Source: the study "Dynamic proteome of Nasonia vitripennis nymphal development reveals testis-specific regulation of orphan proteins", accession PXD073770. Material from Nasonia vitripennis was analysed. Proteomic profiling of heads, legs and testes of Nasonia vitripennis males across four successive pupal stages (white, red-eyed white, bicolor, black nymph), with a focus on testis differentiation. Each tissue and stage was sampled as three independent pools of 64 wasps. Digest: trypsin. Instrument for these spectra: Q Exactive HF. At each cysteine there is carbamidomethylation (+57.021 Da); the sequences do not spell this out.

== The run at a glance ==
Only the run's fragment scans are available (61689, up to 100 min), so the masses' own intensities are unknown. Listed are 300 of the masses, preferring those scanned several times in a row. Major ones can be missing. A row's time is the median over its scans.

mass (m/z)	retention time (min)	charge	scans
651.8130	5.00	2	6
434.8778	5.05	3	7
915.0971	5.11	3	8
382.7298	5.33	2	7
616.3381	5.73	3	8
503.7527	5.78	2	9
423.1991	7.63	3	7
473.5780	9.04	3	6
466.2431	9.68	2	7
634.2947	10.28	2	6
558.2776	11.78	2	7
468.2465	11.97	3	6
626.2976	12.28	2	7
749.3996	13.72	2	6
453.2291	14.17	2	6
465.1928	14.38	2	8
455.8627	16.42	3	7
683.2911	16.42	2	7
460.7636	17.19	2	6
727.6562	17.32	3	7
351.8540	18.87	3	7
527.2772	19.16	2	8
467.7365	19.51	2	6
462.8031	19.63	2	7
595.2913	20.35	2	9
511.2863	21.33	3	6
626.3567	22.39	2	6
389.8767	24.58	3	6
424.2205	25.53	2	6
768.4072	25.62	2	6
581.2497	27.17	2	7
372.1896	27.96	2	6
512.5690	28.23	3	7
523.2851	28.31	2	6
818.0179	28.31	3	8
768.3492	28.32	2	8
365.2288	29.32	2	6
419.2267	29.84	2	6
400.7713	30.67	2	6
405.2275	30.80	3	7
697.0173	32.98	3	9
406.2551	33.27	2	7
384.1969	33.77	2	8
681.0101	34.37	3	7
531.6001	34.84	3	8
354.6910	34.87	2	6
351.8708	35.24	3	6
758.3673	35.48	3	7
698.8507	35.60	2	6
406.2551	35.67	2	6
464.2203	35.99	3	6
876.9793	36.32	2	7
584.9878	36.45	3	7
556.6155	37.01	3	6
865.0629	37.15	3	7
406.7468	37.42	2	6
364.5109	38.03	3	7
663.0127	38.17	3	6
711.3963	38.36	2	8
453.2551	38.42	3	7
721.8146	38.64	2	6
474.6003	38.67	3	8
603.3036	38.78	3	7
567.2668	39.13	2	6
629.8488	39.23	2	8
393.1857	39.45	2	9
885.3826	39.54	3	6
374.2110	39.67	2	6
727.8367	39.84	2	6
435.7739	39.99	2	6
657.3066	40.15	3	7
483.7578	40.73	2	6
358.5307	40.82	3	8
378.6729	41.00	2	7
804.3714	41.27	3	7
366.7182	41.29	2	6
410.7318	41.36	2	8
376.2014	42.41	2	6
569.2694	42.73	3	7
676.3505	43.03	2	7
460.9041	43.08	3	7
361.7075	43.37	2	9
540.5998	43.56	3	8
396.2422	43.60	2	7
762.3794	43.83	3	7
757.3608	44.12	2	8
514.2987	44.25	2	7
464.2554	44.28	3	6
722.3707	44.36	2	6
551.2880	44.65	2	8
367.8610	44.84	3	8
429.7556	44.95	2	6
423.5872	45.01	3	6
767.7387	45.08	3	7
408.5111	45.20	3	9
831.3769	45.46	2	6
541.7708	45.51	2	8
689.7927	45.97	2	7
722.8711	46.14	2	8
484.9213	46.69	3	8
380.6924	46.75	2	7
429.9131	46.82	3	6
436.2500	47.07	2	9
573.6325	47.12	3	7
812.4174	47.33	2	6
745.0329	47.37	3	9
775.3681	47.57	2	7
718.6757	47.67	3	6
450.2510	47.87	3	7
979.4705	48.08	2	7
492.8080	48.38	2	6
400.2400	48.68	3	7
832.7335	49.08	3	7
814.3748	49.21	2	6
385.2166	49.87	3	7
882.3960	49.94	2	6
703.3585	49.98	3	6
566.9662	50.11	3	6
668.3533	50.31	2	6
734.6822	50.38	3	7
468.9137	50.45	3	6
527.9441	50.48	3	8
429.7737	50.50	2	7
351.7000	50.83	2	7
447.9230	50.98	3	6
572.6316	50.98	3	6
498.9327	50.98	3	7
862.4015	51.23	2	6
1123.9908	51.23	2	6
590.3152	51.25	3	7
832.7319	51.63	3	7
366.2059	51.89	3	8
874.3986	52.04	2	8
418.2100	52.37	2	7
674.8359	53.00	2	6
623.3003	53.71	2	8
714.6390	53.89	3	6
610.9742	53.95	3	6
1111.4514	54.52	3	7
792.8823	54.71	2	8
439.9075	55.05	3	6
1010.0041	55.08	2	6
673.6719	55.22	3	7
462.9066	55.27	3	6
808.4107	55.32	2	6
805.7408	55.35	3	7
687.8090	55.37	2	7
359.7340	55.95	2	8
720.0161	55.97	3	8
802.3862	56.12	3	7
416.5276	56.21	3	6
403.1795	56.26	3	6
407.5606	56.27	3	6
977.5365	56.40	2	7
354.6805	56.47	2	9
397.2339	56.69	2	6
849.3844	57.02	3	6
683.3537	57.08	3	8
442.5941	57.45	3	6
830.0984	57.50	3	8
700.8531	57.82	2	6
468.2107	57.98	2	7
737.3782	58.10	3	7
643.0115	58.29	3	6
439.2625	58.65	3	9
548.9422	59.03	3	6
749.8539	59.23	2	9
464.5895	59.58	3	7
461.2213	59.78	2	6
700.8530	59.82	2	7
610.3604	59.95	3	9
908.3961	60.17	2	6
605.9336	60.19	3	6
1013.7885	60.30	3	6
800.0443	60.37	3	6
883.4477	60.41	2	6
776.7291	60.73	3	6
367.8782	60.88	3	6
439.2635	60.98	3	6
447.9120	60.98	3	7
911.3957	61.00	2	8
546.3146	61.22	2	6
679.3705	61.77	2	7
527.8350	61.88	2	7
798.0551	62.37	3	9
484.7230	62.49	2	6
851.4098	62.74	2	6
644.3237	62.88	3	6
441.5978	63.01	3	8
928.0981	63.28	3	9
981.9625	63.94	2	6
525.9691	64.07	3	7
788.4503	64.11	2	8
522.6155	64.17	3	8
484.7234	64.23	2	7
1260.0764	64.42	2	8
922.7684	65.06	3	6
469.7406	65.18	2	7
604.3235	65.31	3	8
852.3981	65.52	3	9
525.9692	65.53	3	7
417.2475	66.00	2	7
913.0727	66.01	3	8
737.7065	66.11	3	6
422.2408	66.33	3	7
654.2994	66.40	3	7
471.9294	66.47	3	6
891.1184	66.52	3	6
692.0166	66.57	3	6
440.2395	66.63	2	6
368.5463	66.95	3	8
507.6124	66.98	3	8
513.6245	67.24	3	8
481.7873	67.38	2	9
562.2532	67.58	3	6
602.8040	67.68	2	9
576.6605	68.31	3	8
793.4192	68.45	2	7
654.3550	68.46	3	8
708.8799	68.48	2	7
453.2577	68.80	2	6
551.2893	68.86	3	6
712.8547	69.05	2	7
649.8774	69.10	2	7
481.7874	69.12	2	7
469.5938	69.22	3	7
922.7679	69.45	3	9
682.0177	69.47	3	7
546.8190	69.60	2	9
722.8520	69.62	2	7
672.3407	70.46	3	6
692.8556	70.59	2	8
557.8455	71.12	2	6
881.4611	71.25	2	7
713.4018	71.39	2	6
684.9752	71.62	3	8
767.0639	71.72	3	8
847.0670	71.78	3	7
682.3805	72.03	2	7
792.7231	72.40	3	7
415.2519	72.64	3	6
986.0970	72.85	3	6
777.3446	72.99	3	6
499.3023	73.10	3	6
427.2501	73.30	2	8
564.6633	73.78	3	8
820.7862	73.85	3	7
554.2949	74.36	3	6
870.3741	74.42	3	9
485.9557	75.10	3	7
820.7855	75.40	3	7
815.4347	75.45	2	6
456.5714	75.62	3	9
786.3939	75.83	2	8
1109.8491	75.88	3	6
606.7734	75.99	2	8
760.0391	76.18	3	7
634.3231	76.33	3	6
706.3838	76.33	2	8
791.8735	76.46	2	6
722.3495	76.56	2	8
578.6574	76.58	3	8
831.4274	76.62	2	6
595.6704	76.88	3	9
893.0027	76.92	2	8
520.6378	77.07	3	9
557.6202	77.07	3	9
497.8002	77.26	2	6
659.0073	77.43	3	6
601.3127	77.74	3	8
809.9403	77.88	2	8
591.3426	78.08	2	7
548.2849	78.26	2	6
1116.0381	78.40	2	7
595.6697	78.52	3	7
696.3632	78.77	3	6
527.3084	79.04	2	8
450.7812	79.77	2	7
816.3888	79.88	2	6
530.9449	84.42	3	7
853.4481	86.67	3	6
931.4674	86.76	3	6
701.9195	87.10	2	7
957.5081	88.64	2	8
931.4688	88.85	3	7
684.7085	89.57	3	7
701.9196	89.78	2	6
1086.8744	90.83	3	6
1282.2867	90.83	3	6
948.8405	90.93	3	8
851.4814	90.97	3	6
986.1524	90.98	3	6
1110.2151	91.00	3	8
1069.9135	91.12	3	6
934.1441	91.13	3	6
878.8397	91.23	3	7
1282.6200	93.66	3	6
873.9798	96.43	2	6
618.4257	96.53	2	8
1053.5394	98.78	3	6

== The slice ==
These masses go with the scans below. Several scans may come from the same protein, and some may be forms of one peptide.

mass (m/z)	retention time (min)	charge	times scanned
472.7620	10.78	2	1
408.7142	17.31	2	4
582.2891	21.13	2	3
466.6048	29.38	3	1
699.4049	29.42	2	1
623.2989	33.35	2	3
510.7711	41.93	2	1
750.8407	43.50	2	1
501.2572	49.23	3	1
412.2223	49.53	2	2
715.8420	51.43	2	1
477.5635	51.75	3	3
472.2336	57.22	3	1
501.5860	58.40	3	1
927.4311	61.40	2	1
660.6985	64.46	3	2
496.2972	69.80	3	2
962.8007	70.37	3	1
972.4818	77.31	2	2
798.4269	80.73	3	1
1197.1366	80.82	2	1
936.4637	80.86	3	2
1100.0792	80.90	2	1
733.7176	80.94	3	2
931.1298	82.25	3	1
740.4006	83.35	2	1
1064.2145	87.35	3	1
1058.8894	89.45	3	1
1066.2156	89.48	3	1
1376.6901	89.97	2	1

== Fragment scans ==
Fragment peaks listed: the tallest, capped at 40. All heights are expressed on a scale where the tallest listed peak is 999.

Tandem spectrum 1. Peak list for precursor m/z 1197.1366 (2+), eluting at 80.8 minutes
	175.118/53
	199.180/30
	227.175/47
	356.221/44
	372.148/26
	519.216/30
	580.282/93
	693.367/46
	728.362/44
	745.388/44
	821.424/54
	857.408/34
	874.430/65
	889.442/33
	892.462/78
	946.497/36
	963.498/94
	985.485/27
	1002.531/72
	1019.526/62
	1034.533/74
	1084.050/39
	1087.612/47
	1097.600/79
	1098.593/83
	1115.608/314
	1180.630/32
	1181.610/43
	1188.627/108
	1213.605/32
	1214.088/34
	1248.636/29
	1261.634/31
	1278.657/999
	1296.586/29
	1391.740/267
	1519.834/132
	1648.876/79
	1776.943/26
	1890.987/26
Best candidate: LLEFNQEKLPFAAAQIGNSFR, probability 0.99
Identified fragments:
* 1278.657 = y12
* 1115.608 = b9
* 1391.740 = y13
* 1519.834 = y14
* 1188.627 = prec-17^2
* 963.498 = y9
* 580.282 = y5
* 1648.876 = y15
* 1097.600 = b9-18
* 892.462 = y8
* 1034.533 = y10
* 1002.531 = b8
* 874.430 = b7
* 1019.526 = y18^2
* 821.424 = y7
* 175.118 = y1
* 227.175 = b2
* 1087.612 = a9
* 693.367 = y6
* 728.362 = b6-17
* 356.221 = b3
* 745.388 = b6
* 1181.610 = y11
* 1084.050 = y19^2
* 857.408 = b7-17
* 1261.634 = y12-17
* 519.216 = internal EFNQ
* 199.180 = a2
* 1890.987 = y17
* 372.148 = internal NQE
* 1776.943 = y16

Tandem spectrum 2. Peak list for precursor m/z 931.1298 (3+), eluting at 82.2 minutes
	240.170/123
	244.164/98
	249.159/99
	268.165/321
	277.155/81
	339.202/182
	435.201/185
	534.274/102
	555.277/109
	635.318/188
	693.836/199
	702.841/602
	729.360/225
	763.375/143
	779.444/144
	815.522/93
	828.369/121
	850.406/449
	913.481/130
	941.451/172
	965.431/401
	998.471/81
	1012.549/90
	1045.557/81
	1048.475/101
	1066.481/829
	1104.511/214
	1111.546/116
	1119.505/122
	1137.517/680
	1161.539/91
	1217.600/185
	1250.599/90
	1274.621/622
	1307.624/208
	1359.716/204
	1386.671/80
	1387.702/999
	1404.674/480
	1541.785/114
Best candidate: IYEMGPHLYLGLPGLATDSQTVMER, probability 0.99
Identified fragments:
* 1387.702 = b12
* 1066.481 = y9
* 1137.517 = y10
* 1274.621 = b11
* 702.841 = y13^2
* 1404.674 = y13
* 850.406 = y7
* 965.431 = y8
* 268.165 = internal GLP
* 1104.511 = b9
* 1307.624 = y12
* 1359.716 = a12
* 693.836 = y13-18^2
* 635.318 = y5
* 1217.600 = b10
* 435.201 = y3
* 339.202 = internal PGLA
* 941.451 = b8
* 763.375 = y6
* 1119.505 = y10-18
* 828.369 = b7
* 1541.785 = b14
* 555.277 = internal PGLATD
* 534.274 = y4
* 1048.475 = y9-18
* 249.159 = a2
* 1250.599 = y11
* 277.155 = b2
* 1386.671 = y13-18

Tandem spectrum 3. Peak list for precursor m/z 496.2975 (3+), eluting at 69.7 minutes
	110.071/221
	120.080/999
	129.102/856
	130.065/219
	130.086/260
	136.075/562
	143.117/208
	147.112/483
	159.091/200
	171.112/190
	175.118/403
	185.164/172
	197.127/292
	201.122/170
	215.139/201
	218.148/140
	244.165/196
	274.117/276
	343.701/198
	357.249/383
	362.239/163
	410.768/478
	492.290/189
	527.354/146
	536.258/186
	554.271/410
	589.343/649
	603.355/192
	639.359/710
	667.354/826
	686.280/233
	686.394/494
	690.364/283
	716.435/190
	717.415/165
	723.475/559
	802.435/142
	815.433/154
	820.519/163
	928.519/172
Best candidate: RYFSLPPVVAPLK, probability 0.99
Identified fragments:
* 120.080 = Imm-F
* 129.102 = y1-18
* 667.354 = b5
* 639.359 = a5
* 136.075 = Imm-Y
* 723.475 = y7
* 147.112 = y1
* 410.768 = y8^2
* 554.271 = b4
* 357.249 = y3
* 197.127 = internal PV
* 130.086 = y1-17
* 536.258 = b4-18
* 201.122 = internal SL
* 362.239 = y7^2
* 820.519 = y8
* 527.354 = y5
Another precursor seems to contribute: IGNFKIEPPGLFR, 3+, precursor 496.62. Ions: b2 171.112, y1 175.118, y4 492.290, y5 589.343, y6 686.394, y8 928.519

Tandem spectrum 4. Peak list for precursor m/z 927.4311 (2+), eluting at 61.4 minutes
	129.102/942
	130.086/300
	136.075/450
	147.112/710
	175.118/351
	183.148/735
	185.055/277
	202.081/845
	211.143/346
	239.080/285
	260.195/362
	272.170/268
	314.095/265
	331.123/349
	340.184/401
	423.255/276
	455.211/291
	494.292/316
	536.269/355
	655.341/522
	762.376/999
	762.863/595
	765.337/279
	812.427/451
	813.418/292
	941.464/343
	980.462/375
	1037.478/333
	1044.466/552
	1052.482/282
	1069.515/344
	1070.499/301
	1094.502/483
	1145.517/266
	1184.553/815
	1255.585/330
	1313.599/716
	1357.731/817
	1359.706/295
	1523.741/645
Best candidate: SNEPIEDQEGNFAYLK, probability 0.99
Identified fragments:
* 762.376 = y13^2
* 129.102 = y1-18
* 202.081 = b2
* 1184.553 = y10
* 183.148 = internal PI-28
* 1313.599 = y11
* 147.112 = y1
* 1523.741 = y13
* 812.427 = y7
* 136.075 = Imm-Y
* 340.184 = internal EPI
* 260.195 = y2
* 331.123 = b3
* 211.143 = internal PI
* 1069.515 = y9
* 941.464 = y8
* 494.292 = y4
* 130.086 = y1-17
* 455.211 = internal PIED
* 1052.482 = y9-17
* 185.055 = b2-17
* 423.255 = y3
* 314.095 = b3-17

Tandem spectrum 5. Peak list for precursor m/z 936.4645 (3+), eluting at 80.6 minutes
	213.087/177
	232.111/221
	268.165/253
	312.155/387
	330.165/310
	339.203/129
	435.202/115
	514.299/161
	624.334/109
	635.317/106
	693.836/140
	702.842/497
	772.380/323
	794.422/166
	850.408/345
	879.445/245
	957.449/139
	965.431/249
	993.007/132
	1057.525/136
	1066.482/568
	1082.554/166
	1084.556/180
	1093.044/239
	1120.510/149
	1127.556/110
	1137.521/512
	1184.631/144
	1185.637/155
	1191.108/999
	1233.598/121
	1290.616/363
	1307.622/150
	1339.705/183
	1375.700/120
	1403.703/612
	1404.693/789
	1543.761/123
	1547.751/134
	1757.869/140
Relative to scan 2, the neutral mass is about 16.00 Da heavier. Shared peaks include scan 2's y3, y5, y7, y8, y9, y10, y12 and y13^2. Shifted by that mass: that scan's b8 to 957.449, b9 to 1120.510, b10 to 1233.598, b11 to 1290.616, b12 to 1403.703.
Best candidate: IYEM[Oxidation]GPHLYLGLPGLATDSQTVMER, probability 0.99
Identified fragments:
* 1403.703 = b12
* 1066.482 = y9
* 1137.521 = y10
* 702.842 = y13^2
* 1290.616 = b11
* 850.408 = y7
* 268.165 = internal GLP
* 965.431 = y8
* 1339.705 = b12-64
* 1307.622 = y12
* 1120.510 = b9
* 693.836 = y13-18^2
* 957.449 = b8
* 339.203 = internal PGLA
* 1233.598 = b10
* 1375.700 = a12
* 435.202 = y3
* 635.317 = y5

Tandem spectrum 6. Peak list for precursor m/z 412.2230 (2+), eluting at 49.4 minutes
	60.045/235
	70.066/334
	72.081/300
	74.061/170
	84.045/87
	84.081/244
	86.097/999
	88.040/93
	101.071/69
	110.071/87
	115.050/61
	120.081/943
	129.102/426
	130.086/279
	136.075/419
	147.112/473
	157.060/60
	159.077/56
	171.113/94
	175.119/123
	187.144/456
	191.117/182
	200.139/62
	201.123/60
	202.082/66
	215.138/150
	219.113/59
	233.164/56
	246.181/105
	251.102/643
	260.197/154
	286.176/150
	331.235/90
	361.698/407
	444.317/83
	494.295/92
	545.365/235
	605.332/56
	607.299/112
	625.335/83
Best candidate: TPMSFLK, probability 0.75; alternatively FADLMVK, probability 0.15
Identified fragments (first sequence):
* 86.097 = Imm-L/I
* 120.081 = Imm-F
* 147.112 = y1
* 129.102 = y1-18
* 361.698 = y6^2
* 70.066 = Imm-P
* 130.086 = y1-17
* 84.081 = Imm-K-17
* 60.045 = Imm-S
* 74.061 = a1
* 260.197 = y2
* 171.113 = a2
* 494.295 = y4
* 625.335 = y5

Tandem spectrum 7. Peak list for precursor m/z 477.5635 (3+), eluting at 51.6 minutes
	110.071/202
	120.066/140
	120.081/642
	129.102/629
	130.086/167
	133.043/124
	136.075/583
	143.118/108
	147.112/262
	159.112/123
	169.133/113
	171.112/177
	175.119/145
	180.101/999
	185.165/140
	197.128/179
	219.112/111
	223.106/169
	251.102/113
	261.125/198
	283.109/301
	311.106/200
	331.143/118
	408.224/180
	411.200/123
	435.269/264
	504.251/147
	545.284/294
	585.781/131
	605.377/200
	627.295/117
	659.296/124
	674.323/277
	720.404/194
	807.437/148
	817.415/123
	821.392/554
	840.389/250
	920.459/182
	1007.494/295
Best candidate: IM[Oxidation]YSVFEHNFK, probability 0.99
Identified fragments:
* 120.081 = Imm-F
* 129.102 = y1-18
* 136.075 = Imm-Y
* 821.392 = y6
* 283.109 = internal M[Oxidation]Y-28
* 1007.494 = y8
* 545.284 = y4
* 674.323 = y5
* 147.112 = y1
* 110.071 = Imm-H
* 311.106 = internal M[Oxidation]Y
* 261.125 = b2
* 920.459 = y7
* 408.224 = y3
* 197.128 = b2-64
* 223.106 = internal YS-28
* 130.086 = y1-17
* 504.251 = y8^2
* 585.781 = y9^2
* 659.296 = y10^2
* 411.200 = y6^2
* 627.295 = y10-64^2
* 251.102 = internal YS
Another precursor seems to contribute: M[Oxidation]SDGLFLR, 2+, precursor 477.74. Ions: y1 175.119, y3 435.269, y5 605.377, y6 720.404, y7 807.437

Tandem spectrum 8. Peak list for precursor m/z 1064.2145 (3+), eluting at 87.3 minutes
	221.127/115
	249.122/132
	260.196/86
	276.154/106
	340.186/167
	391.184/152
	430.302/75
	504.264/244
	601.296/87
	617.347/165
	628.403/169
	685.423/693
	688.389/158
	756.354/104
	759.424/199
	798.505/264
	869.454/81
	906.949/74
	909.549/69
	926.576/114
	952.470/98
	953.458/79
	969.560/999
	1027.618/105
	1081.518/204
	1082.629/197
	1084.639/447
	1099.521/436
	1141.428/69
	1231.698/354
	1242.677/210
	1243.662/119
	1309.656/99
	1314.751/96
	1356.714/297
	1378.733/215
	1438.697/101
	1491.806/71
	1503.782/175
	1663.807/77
Best candidate: SPITQNDLTEPIEFNLM[Oxidation]FGTQIGPTGLIK, probability 0.99
Identified fragments:
* 685.423 = y7
* 1084.639 = y11
* 1099.521 = b10
* 1231.698 = y12
* 798.505 = y8
* 1378.733 = y13
* 1081.518 = b10-18
* 1503.782 = y27^2
* 628.403 = y6
* 340.186 = internal EPI
* 926.576 = y9
* 1027.618 = y10
* 756.354 = b7
* 1438.697 = b13
* 1309.656 = b12
* 952.470 = b9-18
* 601.296 = internal PIEFN
* 260.196 = y2
* 953.458 = b9-17
* 430.302 = y4
* 1491.806 = y14
* 909.549 = y9-17

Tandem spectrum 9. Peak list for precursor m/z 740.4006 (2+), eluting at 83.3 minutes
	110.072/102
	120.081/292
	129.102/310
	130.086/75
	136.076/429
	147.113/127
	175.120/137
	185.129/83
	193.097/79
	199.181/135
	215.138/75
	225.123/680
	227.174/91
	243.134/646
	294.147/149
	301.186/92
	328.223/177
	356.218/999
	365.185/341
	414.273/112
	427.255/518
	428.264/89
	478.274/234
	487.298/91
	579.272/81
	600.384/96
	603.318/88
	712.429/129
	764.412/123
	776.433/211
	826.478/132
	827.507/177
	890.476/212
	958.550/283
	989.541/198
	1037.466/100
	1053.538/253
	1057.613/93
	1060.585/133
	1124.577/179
Best candidate: [Acetyl]-SILAYNGGAIIAM[Oxidation]K, probability 0.99
Identified fragments:
* 356.218 = b3
* 225.123 = b2-18
* 243.134 = b2
* 427.255 = b4
* 136.076 = Imm-Y
* 365.185 = y3
* 129.102 = y1-18
* 1053.538 = y10
* 478.274 = y4
* 890.476 = y9
* 776.433 = y8
* 989.541 = y10-64
* 1124.577 = y11
* 328.223 = a3
* 294.147 = y2
* 199.181 = internal IL-28
* 1060.585 = y11-64
* 826.478 = y9-64
* 147.113 = y1
* 414.273 = y4-64
* 301.186 = y3-64
* 227.174 = internal IL
* 185.129 = internal LA
* 215.138 = a2
* 130.086 = y1-17

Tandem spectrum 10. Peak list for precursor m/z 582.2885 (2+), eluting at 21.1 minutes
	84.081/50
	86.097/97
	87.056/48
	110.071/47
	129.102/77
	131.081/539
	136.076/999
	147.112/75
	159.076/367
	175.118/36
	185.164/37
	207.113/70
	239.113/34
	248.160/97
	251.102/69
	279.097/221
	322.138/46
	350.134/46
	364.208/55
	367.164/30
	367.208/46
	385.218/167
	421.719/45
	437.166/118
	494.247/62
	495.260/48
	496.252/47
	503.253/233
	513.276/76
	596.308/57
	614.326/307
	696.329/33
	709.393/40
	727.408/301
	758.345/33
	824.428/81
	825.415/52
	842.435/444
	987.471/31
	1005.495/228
Best candidate: SAYDLTQHTK, probability 0.99
Identified fragments:
* 136.076 = Imm-Y
* 131.081 = a2
* 842.435 = y7
* 159.076 = b2
* 614.326 = y5
* 727.408 = y6
* 503.253 = y8^2
* 1005.495 = y8
* 279.097 = internal YD
* 385.218 = y3
* 437.166 = b4
* 248.160 = y2
* 86.097 = Imm-L/I
* 824.428 = y7-18
* 129.102 = y1-18
* 513.276 = y4
* 147.112 = y1
* 251.102 = internal YD-28
* 494.247 = y8-18^2
* 596.308 = y5-18
* 364.208 = y6^2
* 825.415 = y7-17
* 84.081 = Imm-K-17
* 110.071 = Imm-H
* 496.252 = y4-17
* 367.208 = y3-18
* 350.134 = internal AYD
* 322.138 = b3
* 421.719 = y7^2
* 709.393 = y6-18
* 239.113 = internal HT

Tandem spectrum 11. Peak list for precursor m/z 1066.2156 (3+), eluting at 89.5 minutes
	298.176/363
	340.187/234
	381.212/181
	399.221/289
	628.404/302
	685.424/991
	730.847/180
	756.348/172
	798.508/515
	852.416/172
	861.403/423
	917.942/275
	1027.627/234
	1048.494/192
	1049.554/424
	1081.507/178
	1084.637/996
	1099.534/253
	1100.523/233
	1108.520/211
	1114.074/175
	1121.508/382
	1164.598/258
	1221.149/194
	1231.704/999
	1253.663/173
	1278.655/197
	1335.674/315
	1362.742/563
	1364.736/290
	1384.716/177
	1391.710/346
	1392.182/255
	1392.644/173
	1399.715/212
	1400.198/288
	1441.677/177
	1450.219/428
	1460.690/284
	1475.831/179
Compared with scan 8, the neutral mass is about 6.00 Da heavier. Recurring here: scan 8's b7, b10, y6, y7, y8, y11 and y12.
Best candidate: SPITQNDLTEPIEFNLMFGTQIGPTGLIK and a sodium ion in place of a proton (+21.982 Da), position not fixed by the fragments, probability 0.90
Identified fragments:
* 1231.704 = y12
* 1084.637 = y11
* 685.424 = y7
* 1362.742 = y13
* 798.508 = y8
* 1450.219 = y26^2
* 1049.554 = y19^2
* 298.176 = b3
* 1335.674 = y24^2
* 628.404 = y6
* 399.221 = b4
* 1460.690 = b13
* 1164.598 = y21^2
* 1099.534 = b10
* 340.187 = internal EPI
* 1399.715 = y25^2
* 1278.655 = y23^2
* 1221.149 = y22^2
* 381.212 = b4-18
* 1475.831 = y14
* 1081.507 = b10-18
* 1114.074 = y20^2
* 852.416 = b8-17
* 756.348 = b7

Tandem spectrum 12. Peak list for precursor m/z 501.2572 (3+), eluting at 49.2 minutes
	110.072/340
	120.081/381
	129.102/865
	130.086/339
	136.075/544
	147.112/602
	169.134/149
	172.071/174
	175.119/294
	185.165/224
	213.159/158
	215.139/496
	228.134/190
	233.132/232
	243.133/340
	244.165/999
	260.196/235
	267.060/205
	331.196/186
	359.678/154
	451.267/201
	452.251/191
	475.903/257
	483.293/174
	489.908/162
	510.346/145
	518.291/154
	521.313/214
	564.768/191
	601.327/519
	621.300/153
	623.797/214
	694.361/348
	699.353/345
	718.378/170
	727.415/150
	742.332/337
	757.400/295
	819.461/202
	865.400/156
Best candidate: NGECFRLDHLIK, probability 0.99
Identified fragments:
* 129.102 = y1-18
* 147.112 = y1
* 601.327 = y9^2
* 120.081 = Imm-F
* 694.361 = y11^2
* 110.072 = Imm-H
* 130.086 = y1-17
* 260.196 = y2
* 521.313 = y8^2
* 172.071 = b2

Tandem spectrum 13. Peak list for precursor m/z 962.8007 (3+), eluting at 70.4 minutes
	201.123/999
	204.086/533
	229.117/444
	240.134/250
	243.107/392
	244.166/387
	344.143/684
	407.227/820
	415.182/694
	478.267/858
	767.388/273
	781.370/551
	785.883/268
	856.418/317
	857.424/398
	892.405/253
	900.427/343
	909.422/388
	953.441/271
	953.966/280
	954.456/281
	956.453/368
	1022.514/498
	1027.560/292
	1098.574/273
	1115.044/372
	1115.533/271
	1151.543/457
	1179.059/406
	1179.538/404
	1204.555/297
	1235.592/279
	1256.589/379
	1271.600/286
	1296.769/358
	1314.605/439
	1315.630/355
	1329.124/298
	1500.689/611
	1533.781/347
Best candidate: DIDALEKDLNEKGEYELQTSDAPYK isolated at M+2, probability 0.99
Identified fragments:
* 201.123 = a2
* 478.267 = y4
* 407.227 = y3
* 415.182 = b4
* 344.143 = b3
* 1500.689 = y13
* 781.370 = y7
* 1022.514 = y9
* 1151.543 = y10
* 229.117 = b2
* 1314.605 = y11
* 1179.059 = y20^2
* 909.422 = y8
* 1256.589 = b11
* 956.453 = prec-17^3
* 900.427 = b8
* 1235.592 = y21^2
* 767.388 = b7-18
* 785.883 = b14^2
* 892.405 = y8-17

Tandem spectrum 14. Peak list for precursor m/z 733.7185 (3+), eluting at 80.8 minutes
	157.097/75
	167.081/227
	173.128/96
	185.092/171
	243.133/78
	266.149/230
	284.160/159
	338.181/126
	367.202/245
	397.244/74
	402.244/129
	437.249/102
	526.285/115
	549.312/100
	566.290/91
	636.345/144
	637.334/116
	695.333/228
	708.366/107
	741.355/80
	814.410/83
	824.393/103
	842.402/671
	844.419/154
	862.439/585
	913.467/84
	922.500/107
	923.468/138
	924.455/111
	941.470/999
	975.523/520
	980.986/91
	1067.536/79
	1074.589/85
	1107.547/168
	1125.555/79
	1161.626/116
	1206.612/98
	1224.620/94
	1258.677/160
Best candidate: TVHVEEFVPSVIEPSFGIGR, probability 0.99
Identified fragments:
* 941.470 = b8
* 842.402 = b7
* 862.439 = y8
* 975.523 = y9
* 367.202 = y7^2
* 266.149 = internal VPS-18
* 695.333 = b6
* 167.081 = internal PS-18
* 185.092 = internal PS
* 1107.547 = b10-18
* 1258.677 = y12
* 284.160 = internal VPS
* 636.345 = y6
* 402.244 = y4
* 338.181 = b3
* 1161.626 = y11
* 526.285 = internal PSVIE
* 824.393 = b7-18
* 437.249 = b4
* 549.312 = y5
* 1206.612 = b11-18
* 173.128 = a2
* 1224.620 = b11
* 566.290 = b5
* 1074.589 = y10
* 814.410 = a7
* 1125.555 = b10
* 243.133 = internal IE
* 157.097 = internal PS-28
* 397.244 = internal PSVI

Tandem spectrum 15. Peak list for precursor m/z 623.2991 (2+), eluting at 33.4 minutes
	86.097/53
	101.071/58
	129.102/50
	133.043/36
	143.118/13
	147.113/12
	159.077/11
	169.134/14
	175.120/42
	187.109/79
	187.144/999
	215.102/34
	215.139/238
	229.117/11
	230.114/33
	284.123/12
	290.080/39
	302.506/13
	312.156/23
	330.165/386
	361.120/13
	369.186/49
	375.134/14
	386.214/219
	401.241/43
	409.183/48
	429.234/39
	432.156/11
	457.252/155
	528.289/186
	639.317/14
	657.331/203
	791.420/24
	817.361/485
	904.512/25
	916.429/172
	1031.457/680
Best candidate: TIDVCEAAPNR, probability 0.99
Identified fragments:
* 187.144 = a2
* 1031.457 = y9
* 817.361 = y7
* 330.165 = b3
* 215.139 = b2
* 386.214 = y3
* 657.331 = y6
* 528.289 = y5
* 916.429 = y8
* 457.252 = y4
* 187.109 = internal DV-28
* 86.097 = Imm-L/I
* 369.186 = y3-17
* 409.183 = y7^2
* 401.241 = a4
* 175.120 = y1
* 290.080 = internal CE
* 429.234 = b4
* 133.043 = Imm-C(cam)
* 215.102 = internal DV
* 312.156 = b3-18
* 639.317 = y6-18
* 375.134 = internal DVC
* 361.120 = internal CEA
* 432.156 = internal CEAA
* 229.117 = internal ID

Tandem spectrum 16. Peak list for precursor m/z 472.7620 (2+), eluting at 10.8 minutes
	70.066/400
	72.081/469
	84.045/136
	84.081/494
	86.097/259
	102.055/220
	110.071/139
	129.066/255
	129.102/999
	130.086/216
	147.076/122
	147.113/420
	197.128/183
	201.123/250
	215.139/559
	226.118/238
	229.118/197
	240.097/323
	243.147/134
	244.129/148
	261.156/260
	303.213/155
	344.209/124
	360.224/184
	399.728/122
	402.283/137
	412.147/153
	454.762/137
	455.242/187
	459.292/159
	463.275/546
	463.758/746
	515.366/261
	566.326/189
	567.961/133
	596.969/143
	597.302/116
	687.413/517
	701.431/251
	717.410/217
Best candidate: EQGDLVRK, probability 0.99
Identified fragments:
* 129.102 = y1-18
* 463.758 = prec-18^2
* 687.413 = y6
* 84.081 = Imm-K-17
* 72.081 = Imm-V
* 147.113 = y1
* 240.097 = b2-18
* 515.366 = y4
* 86.097 = Imm-L/I
* 102.055 = a1
* 130.086 = y1-17
* 303.213 = y2
* 412.147 = b4-18
* 402.283 = y3
* 84.045 = Imm-E-18
* 344.209 = y6^2
* 399.728 = y7-17^2

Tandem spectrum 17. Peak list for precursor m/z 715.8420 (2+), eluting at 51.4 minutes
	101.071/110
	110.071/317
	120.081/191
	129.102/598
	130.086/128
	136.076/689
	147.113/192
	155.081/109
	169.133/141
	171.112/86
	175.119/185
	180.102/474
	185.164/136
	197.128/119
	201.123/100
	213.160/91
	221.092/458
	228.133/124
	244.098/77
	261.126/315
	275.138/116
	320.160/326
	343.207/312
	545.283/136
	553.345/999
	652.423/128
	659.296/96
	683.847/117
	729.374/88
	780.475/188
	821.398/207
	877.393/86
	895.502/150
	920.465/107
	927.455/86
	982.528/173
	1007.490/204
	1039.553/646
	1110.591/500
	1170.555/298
The same neutral mass as scan 7, at another charge and at about the same time. Shared peaks include that scan's b2, y1, y4, y6, y7, y8 and y10^2.
Best candidate: IM[Oxidation]YSVFEHNFK, probability 0.99
Identified fragments:
* 136.076 = Imm-Y
* 129.102 = y1-18
* 110.071 = Imm-H
* 261.126 = b2
* 1170.555 = y9
* 821.398 = y6
* 1007.490 = y8
* 147.113 = y1
* 120.081 = Imm-F
* 545.283 = y4
* 130.086 = y1-17
* 197.128 = b2-64
* 920.465 = y7
* 659.296 = y10^2
Another precursor seems to contribute: YGVAGSDQVPLPAR, 2+, precursor 715.38. Ions: y1 175.119, b2 221.092, b3 320.160, y3 343.207, y5 553.345, y7 780.475, y8 895.502, y9 982.528, y10 1039.553, y11 1110.591

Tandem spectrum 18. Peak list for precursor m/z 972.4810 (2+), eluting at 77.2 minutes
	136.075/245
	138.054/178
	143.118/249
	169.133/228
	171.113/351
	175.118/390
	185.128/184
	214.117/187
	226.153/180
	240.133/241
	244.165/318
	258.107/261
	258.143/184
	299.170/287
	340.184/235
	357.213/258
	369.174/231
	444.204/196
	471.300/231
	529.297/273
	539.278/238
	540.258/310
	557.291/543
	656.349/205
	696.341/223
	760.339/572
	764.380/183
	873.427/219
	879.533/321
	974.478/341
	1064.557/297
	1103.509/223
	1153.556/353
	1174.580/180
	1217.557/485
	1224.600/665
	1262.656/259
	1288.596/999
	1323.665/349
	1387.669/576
Best candidate: AVESGLVANETLGYFM[Oxidation]AR, probability 0.95; alternatively AVSEGLVANETLGYFM[Oxidation]AR, probability 0.05
Identified fragments (first sequence):
* 1288.596 = y11
* 1224.600 = b13-17
* 1387.669 = y12
* 760.339 = y6
* 557.291 = b6
* 1217.557 = y10
* 175.118 = y1
* 1153.556 = y10-64
* 171.113 = b2
* 1323.665 = y12-64
* 974.478 = y8
* 540.258 = y4
* 529.297 = a6
* 357.213 = internal SGLV
* 143.118 = a2
* 136.075 = Imm-Y
* 240.133 = internal SGL-18
* 539.278 = b6-18
* 369.174 = b4-18
* 696.341 = y6-64
* 1103.509 = y9
* 873.427 = y7
* 656.349 = b7
* 444.204 = b5
* 258.143 = internal SGL

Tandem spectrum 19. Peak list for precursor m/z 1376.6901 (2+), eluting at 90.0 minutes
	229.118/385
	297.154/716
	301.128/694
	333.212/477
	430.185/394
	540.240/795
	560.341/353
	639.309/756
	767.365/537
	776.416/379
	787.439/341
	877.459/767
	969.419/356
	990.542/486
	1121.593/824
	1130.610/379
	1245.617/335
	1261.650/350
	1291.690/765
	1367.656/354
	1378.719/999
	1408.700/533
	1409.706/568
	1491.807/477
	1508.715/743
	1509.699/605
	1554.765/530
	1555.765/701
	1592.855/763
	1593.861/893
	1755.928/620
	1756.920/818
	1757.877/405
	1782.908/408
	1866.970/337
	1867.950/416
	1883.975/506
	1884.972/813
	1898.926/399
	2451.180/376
Best candidate: no peptide assigned

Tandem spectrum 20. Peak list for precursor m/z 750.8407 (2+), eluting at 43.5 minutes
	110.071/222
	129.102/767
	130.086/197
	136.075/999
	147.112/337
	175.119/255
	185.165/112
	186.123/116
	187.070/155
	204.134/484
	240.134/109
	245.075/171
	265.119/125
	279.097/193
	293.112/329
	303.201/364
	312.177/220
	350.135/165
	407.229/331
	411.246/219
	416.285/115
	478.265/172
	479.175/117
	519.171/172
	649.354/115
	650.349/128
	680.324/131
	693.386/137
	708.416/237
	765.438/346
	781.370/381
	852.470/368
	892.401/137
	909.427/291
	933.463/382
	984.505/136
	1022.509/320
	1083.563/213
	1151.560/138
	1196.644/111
Best candidate: GEYELQTSDAPYK, probability 0.90
Identified fragments:
* 136.075 = Imm-Y
* 129.102 = y1-18
* 781.370 = y7
* 147.112 = y1
* 407.229 = y3
* 1022.509 = y9
* 909.427 = y8
* 130.086 = y1-17
* 478.265 = y4
* 350.135 = b3
* 187.070 = b2
* 1151.560 = y10
* 892.401 = y8-17
* 680.324 = y6
* 479.175 = b4
Another precursor seems to contribute: LAQDEKADLVIVGK, 2+, precursor 749.93. Ions: y2 204.134, y3 303.201, y4 416.285, b10 1083.563, b11 1196.644

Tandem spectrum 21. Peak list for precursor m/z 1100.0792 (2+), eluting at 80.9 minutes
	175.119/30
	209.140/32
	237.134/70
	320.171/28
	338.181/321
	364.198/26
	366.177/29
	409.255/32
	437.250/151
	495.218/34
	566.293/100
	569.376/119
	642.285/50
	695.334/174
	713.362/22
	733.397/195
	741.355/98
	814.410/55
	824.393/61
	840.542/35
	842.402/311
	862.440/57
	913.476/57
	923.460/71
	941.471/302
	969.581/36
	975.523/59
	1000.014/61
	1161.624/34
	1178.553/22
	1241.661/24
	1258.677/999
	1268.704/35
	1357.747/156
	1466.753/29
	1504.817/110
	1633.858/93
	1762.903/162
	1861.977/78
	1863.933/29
The same neutral mass as scan 14, in a different charge state and at about the same time. Shared peaks include scan 14's b5, b6, b7, b8, y8, y9, y11 and y12.
Best candidate: TVHVEEFVPSVIEPSFGIGR, probability 0.99
Identified fragments:
* 1258.677 = y12
* 338.181 = b3
* 842.402 = b7
* 941.471 = b8
* 733.397 = y7
* 695.334 = b6
* 1762.903 = y16
* 1357.747 = y13
* 437.250 = b4
* 1504.817 = y14
* 566.293 = b5
* 1633.858 = y15
* 1861.977 = y17
* 923.460 = b8-18
* 237.134 = internal VH
* 824.393 = b7-18
* 1000.014 = y18^2
* 975.523 = y9
* 913.476 = a8
* 862.440 = y8
* 814.410 = a7
* 495.218 = internal HVEE
* 1161.624 = y11
* 409.255 = a4
* 209.140 = internal VH-28
* 175.119 = y1
* 1466.753 = b13
* 366.177 = internal HVE
* 320.171 = b3-18
* 1241.661 = y12-17

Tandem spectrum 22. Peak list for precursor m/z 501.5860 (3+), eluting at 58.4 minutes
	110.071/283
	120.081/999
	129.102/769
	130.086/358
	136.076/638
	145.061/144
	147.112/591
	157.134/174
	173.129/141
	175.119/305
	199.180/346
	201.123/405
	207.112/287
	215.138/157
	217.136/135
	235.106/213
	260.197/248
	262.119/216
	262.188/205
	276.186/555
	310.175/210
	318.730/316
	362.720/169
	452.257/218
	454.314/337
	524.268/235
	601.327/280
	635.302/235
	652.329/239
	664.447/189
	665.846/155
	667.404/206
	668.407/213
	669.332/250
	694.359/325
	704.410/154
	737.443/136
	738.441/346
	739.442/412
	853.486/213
Relative to scan 12, the neutral mass is about 0.99 Da heavier. The peaks in common include that scan's y1, y2, y9^2 and y11^2.
Best candidate: N[Deamidated]GECFRLDHLIK, probability 0.98
Identified fragments:
* 120.081 = Imm-F
* 129.102 = y1-18
* 147.112 = y1
* 130.086 = y1-17
* 738.441 = y6
* 694.359 = y11^2
* 110.071 = Imm-H
* 601.327 = y9^2
* 260.197 = y2
* 665.846 = y10^2
* 145.061 = a2

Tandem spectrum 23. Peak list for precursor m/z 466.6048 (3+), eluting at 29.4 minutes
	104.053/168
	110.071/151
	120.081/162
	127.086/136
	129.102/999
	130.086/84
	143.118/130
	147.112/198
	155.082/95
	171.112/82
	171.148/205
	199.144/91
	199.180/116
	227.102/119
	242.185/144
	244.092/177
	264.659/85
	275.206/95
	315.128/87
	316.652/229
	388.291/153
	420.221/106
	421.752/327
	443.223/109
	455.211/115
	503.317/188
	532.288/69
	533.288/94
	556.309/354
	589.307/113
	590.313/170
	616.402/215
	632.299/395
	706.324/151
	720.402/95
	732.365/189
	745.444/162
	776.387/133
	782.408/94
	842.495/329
Best candidate: LKADGAPELDIKK, probability 0.99
Identified fragments:
* 129.102 = y1-18
* 556.309 = b6
* 842.495 = y7
* 421.752 = y7^2
* 616.402 = y5
* 147.112 = y1
* 503.317 = y4
* 244.092 = internal ADG
* 745.444 = y6
* 388.291 = y3
* 242.185 = b2
* 455.211 = internal PELD
* 275.206 = y2
* 782.408 = b8
* 315.128 = internal ADGA
* 130.086 = y1-17

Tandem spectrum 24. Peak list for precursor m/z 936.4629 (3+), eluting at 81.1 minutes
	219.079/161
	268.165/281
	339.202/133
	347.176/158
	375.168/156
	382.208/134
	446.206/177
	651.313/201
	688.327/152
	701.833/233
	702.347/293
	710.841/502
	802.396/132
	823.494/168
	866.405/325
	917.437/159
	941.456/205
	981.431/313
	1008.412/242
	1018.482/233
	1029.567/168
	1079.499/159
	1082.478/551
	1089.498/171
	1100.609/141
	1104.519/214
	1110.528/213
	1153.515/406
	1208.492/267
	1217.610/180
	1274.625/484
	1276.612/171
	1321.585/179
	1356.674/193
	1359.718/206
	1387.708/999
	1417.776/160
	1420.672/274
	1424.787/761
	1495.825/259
Relative to scan 2, the neutral mass is about 16.00 Da heavier. The peaks in common include that scan's b8, b9, b10, b11 and b12. Shifted by that mass: that scan's y5 to 651.313, y7 to 866.405, y8 to 981.431, y9 to 1082.478, y10 to 1153.515.
Best candidate: IYEMGPHLYLGLPGLATDSQTVM[Oxidation]ER, probability 0.90
Identified fragments:
* 1387.708 = b12
* 1082.478 = y9
* 710.841 = y13^2
* 1274.625 = b11
* 1153.515 = y10
* 866.405 = y7
* 981.431 = y8
* 268.165 = internal GLP
* 1420.672 = y13
* 701.833 = y13-18^2
* 1018.482 = y9-64
* 1104.519 = b9
* 1359.718 = a12
* 941.456 = b8
* 651.313 = y5
* 1356.674 = y13-64
* 1217.610 = b10
* 917.437 = y8-64
* 339.202 = internal PGLA

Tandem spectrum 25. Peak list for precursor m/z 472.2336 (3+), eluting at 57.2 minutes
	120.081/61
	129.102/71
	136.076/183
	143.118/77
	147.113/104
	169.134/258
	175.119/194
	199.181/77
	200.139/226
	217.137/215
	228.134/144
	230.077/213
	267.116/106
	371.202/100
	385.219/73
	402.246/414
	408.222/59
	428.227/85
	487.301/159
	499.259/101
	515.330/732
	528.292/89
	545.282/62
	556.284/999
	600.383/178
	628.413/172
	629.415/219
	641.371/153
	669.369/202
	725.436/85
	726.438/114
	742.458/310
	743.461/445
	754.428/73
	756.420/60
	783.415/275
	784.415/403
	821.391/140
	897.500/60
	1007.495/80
Against scan 7, the neutral mass is about 15.99 Da lighter. Shared peaks include that scan's y1, y3, y4, y6 and y8.
Best candidate: IMYSVFEHNFK, probability 0.90
Identified fragments:
* 217.137 = a2
* 136.076 = Imm-Y
* 821.391 = y6
* 147.113 = y1
* 1007.495 = y8
* 129.102 = y1-18
* 545.282 = y4
* 120.081 = Imm-F
* 408.222 = y3
Another precursor seems to contribute: RVDGAGINIINLR, 3+, precursor 470.94. Ions: y1 175.119, b3 371.202, y3 402.246, b4 428.227, b5 499.259, y4 515.330, b6 556.284, y5 628.413, b7 669.369, y6 742.458, b8 783.415

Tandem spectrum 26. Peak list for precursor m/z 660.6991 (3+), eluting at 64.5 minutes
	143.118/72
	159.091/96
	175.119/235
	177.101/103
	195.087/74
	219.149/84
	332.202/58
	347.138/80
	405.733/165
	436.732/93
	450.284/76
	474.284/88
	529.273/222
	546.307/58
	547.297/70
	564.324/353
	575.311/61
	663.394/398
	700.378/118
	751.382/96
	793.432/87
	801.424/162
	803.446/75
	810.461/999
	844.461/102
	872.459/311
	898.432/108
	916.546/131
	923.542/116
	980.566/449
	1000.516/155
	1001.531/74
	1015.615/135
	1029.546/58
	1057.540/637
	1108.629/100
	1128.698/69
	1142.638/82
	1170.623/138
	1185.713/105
Best candidate: GFLRPETAQGIFVNFKR, probability 0.99
Identified fragments:
* 810.461 = y6
* 1057.540 = b10
* 980.566 = y8
* 663.394 = y5
* 564.324 = y4
* 872.459 = b8
* 175.119 = y1
* 529.273 = b10^2
* 405.733 = y6^2
* 801.424 = b7
* 1000.516 = b9
* 1170.623 = b11
* 700.378 = b6
* 923.542 = y7
* 177.101 = a2
* 844.461 = a8
* 1108.629 = y9
* 436.732 = b8^2
* 474.284 = b4
* 793.432 = y6-17
* 450.284 = y3
* 547.297 = y4-17
* 1029.546 = a10
* 332.202 = y5^2
* 546.307 = y9-17^2

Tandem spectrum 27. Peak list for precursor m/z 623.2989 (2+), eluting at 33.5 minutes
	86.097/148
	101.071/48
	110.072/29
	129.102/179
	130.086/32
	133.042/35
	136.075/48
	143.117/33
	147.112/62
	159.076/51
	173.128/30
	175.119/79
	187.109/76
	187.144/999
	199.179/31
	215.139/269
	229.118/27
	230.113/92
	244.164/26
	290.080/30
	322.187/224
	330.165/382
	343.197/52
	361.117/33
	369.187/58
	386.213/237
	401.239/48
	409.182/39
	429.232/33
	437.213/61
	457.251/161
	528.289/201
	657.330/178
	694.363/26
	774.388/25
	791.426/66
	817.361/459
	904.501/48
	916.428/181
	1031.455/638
The same precursor as scan 15 and at about the same time. The peaks in common include scan 15's y3, y4, y5, y6, y7, y7^2, y8 and y9.
Best candidate: TIDVCEAAPNR, probability 0.99
Identified fragments:
* 187.144 = a2
* 1031.455 = y9
* 817.361 = y7
* 330.165 = b3
* 215.139 = b2
* 386.213 = y3
* 528.289 = y5
* 916.428 = y8
* 657.330 = y6
* 457.251 = y4
* 86.097 = Imm-L/I
* 175.119 = y1
* 369.187 = y3-17
* 401.239 = a4
* 409.182 = y7^2
* 133.042 = Imm-C(cam)
* 429.232 = b4
* 361.117 = internal CEA
* 290.080 = internal CE
* 229.118 = internal ID

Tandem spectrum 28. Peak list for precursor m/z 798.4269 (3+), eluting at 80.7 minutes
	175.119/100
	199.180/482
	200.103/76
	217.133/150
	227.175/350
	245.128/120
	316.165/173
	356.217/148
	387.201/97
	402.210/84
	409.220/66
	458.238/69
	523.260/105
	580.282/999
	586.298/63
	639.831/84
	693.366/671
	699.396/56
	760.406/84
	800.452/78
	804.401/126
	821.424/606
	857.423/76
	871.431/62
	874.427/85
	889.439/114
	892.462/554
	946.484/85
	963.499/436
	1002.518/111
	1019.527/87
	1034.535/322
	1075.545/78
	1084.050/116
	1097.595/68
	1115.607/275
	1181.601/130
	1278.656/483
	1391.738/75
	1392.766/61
Same neutral mass as scan 1, at another charge and at about the same time. Recurring here: that scan's y8, y9, y10, y11, y12, y13, y18^2 and y19^2.
Best candidate: LLEFNQEKLPFAAAQIGNSFR, probability 0.99
Identified fragments:
* 580.282 = y5
* 693.366 = y6
* 821.424 = y7
* 892.462 = y8
* 1278.656 = y12
* 199.180 = a2
* 963.499 = y9
* 227.175 = b2
* 1034.535 = y10
* 1115.607 = b9
* 316.165 = internal PFA
* 217.133 = internal PF-28
* 356.217 = b3
* 1181.601 = y11
* 804.401 = y7-17
* 245.128 = internal PF
* 1084.050 = y19^2
* 1002.518 = b8
* 523.260 = y4
* 175.119 = y1
* 387.201 = internal PFAA
* 1019.527 = y18^2
* 874.427 = b7
* 639.831 = y12^2
* 402.210 = y7-18^2
* 200.103 = internal AQ
* 1391.738 = y13
* 458.238 = internal PFAAA
* 1097.595 = b9-18
* 409.220 = y3
* 586.298 = internal PFAAAQ

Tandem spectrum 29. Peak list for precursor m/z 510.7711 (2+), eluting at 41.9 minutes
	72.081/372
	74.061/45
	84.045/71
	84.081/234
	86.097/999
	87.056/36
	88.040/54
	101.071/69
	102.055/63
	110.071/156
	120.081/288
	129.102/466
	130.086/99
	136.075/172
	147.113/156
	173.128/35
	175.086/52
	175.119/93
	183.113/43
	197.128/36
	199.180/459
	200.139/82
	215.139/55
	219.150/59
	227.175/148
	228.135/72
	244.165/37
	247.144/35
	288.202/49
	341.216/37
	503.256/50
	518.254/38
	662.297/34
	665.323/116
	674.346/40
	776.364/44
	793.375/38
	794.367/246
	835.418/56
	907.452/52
Best candidate: LLEFNQEK, probability 0.99
Identified fragments:
* 86.097 = Imm-L/I
* 129.102 = y1-18
* 199.180 = a2
* 120.081 = Imm-F
* 794.367 = y6
* 84.081 = Imm-K-17
* 147.113 = y1
* 227.175 = b2
* 665.323 = y5
* 130.086 = y1-17
* 84.045 = Imm-E-18
* 101.071 = Imm-Q
* 102.055 = Imm-E
* 907.452 = y7
* 518.254 = y4
* 87.056 = Imm-N

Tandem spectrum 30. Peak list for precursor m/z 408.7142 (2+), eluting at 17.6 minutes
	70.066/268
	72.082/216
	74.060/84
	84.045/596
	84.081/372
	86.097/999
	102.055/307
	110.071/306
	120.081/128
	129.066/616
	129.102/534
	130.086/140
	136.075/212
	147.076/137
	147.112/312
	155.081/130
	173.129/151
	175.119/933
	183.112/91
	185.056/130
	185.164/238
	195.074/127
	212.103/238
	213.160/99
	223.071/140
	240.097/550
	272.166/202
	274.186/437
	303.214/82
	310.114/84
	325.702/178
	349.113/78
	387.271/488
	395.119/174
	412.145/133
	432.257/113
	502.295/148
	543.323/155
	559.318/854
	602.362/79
Relative to scan 16, the neutral mass is about 128.10 Da lighter. Moved by the same mass: that scan's y2 to 175.119 (y1 here), y3 to 274.186 (y2 here), y4 to 387.271 (y3 here), y6 to 559.318 (y5 here).
Best candidate: EQGDLVR, probability 0.98
Identified fragments:
* 86.097 = Imm-L/I
* 175.119 = y1
* 559.318 = y5
* 84.045 = Imm-E-18
* 240.097 = b2-18
* 387.271 = y3
* 274.186 = y2
* 102.055 = a1
* 185.164 = internal LV-28
* 72.082 = Imm-V
* 502.295 = y4
* 412.145 = b4-18
* 213.160 = internal LV

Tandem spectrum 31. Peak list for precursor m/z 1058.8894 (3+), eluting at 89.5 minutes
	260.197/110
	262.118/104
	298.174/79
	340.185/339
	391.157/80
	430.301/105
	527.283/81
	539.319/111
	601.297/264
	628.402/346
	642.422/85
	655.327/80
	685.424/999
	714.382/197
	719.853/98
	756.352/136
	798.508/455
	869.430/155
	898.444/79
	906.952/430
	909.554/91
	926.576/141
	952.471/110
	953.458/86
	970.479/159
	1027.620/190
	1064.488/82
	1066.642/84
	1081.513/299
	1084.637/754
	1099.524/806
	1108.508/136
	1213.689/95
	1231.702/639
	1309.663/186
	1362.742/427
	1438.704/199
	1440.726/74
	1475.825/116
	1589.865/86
Against scan 8, the neutral mass is about 15.98 Da lighter. Recurring here: scan 8's y2, y4, y6, y7, y8, y10, y11 and y12. Moved by the same mass: that scan's y13 to 1362.742, y14 to 1475.825.
Best candidate: SPITQNDLTEPIEFNLMFGTQIGPTGLIK, probability 0.98
Identified fragments:
* 685.424 = y7
* 1099.524 = b10
* 1084.637 = y11
* 1231.702 = y12
* 798.508 = y8
* 1362.742 = y13
* 628.402 = y6
* 340.185 = internal EPI
* 1081.513 = b10-18
* 601.297 = internal PIEFN
* 1438.704 = b13
* 714.382 = internal PIEFNL
* 1027.620 = y10
* 1309.663 = b12
* 970.479 = b9
* 869.430 = b8
* 756.352 = b7
* 1475.825 = y14
* 952.471 = b9-18
* 260.197 = y2
* 430.301 = y4
* 262.118 = internal FN
* 1213.689 = y12-18
* 1589.865 = y15
* 953.458 = b9-17
* 527.283 = b5
* 391.157 = internal EFN
* 298.174 = b3

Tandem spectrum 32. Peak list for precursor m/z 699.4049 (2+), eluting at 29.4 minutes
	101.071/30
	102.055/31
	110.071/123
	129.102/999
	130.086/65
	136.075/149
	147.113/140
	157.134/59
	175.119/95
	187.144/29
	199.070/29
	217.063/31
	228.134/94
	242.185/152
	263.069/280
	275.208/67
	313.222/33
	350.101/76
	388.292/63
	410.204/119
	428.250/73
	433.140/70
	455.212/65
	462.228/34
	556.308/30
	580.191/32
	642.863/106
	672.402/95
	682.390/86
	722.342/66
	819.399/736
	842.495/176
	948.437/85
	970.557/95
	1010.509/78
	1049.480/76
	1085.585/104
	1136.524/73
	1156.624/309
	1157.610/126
Same neutral mass as scan 23, at another charge and at about the same time. The peaks in common include scan 23's b2, b6, y1, y2, y3 and y7.
Best candidate: LKADGAPELDIKK, probability 0.99
Identified fragments:
* 129.102 = y1-18
* 1156.624 = y11
* 842.495 = y7
* 242.185 = b2
* 147.113 = y1
* 642.863 = y12^2
* 1085.585 = y10
* 970.557 = y9
* 1010.509 = b10
* 428.250 = b4
* 275.208 = y2
* 130.086 = y1-17
* 455.212 = internal PELD
* 388.292 = y3
* 313.222 = b3
* 102.055 = Imm-E
* 556.308 = b6
Another precursor seems to contribute: M[Oxidation]DSTEPPYSEAR, 2+, precursor 699.79. Ions: y1 175.119, b2 263.069, b3 350.101, y4 462.228, b5 580.191, y6 722.342, y7 819.399, y8 948.437, y10 1136.524

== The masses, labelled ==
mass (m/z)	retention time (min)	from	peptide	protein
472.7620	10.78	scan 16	EQGDLVRK	Glycine--tRNA ligase (A0A7M7GBT4)
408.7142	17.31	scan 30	EQGDLVR	Glycine--tRNA ligase (A0A7M7GBT4)
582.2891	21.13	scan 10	SAYDLTQHTK	Glycine--tRNA ligase (A0A7M7GBT4)
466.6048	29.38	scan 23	LKADGAPELDIKK	Glycine--tRNA ligase (A0A7M7GBT4)
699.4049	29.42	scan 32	LKADGAPELDIKK	Glycine--tRNA ligase (A0A7M7GBT4)
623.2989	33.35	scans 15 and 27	TIDVCEAAPNR	Glycine--tRNA ligase (A0A7M7GBT4)
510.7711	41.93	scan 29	LLEFNQEK	Glycine--tRNA ligase (A0A7M7GBT4)
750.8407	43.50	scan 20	GEYELQTSDAPYK	Glycine--tRNA ligase (A0A7M7GBT4)
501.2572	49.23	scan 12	NGECFRLDHLIK	Glycine--tRNA ligase (A0A7M7GBT4)
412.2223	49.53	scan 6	TPMSFLK (uncertain)	-
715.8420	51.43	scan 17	IM[Oxidation]YSVFEHNFK	Glycine--tRNA ligase (A0A7M7GBT4)
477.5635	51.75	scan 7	IM[Oxidation]YSVFEHNFK	Glycine--tRNA ligase (A0A7M7GBT4)
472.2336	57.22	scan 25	IMYSVFEHNFK	Glycine--tRNA ligase (A0A7M7GBT4)
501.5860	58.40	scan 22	N[Deamidated]GECFRLDHLIK	Glycine--tRNA ligase (A0A7M7GBT4)
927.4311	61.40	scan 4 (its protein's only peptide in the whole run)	SNEPIEDQEGNFAYLK	Nuclear pore complex protein Nup154 (A0A7M7IVC2) (rests on one peptide)
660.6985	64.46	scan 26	GFLRPETAQGIFVNFKR	Glycine--tRNA ligase (A0A7M7GBT4)
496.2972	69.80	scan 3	RYFSLPPVVAPLK	Glycine--tRNA ligase (A0A7M7GBT4)
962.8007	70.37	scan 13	DIDALEKDLNEKGEYELQTSDAPYK isolated at M+2	Glycine--tRNA ligase (A0A7M7GBT4)
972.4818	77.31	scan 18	AVESGLVANETLGYFM[Oxidation]AR	Glycine--tRNA ligase (A0A7M7GBT4)
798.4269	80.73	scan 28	LLEFNQEKLPFAAAQIGNSFR	Glycine--tRNA ligase (A0A7M7GBT4)
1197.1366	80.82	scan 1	LLEFNQEKLPFAAAQIGNSFR	Glycine--tRNA ligase (A0A7M7GBT4)
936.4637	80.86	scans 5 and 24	IYEM[Oxidation]GPHLYLGLPGLATDSQTVMER	Proteasome subunit beta (A0A7M7G0S6)
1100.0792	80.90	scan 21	TVHVEEFVPSVIEPSFGIGR	Glycine--tRNA ligase (A0A7M7GBT4)
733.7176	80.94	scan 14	TVHVEEFVPSVIEPSFGIGR	Glycine--tRNA ligase (A0A7M7GBT4)
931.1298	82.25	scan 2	IYEMGPHLYLGLPGLATDSQTVMER	Proteasome subunit beta (A0A7M7G0S6)
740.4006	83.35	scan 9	[Acetyl]-SILAYNGGAIIAM[Oxidation]K	Proteasome subunit beta (A0A7M7G0S6)
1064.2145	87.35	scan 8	SPITQNDLTEPIEFNLM[Oxidation]FGTQIGPTGLIK	Glycine--tRNA ligase (A0A7M7GBT4)
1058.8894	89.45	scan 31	SPITQNDLTEPIEFNLMFGTQIGPTGLIK	Glycine--tRNA ligase (A0A7M7GBT4)
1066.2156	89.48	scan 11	SPITQNDLTEPIEFNLMFGTQIGPTGLIK plus a sodium ion in place of a proton (+21.982 Da), site not determined	Glycine--tRNA ligase (A0A7M7GBT4)
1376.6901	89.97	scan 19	unassigned	-

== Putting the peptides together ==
- Scans 1, 3, 7, 8, 10, 11, 12, 13, 14, 15, 16, 17, 18, 20, 21, 22, 23, 25, 26, 27, 28, 29, 30, 31 and 32: 16 peptides of Glycine--tRNA ligase (100123216, A0A7M7GBT4). These scans cover residues 77-97, 212-223, 269-335, 399-416, 469-478, 495-505, 530-554, 568-598 and 607-619 of its 737 residues.
- Scans 2, 5, 9 and 24: 2 peptides of Proteasome subunit beta (100116439, A0A7M7G0S6). These scans cover residues 2-15 and 42-66 of its 205 residues.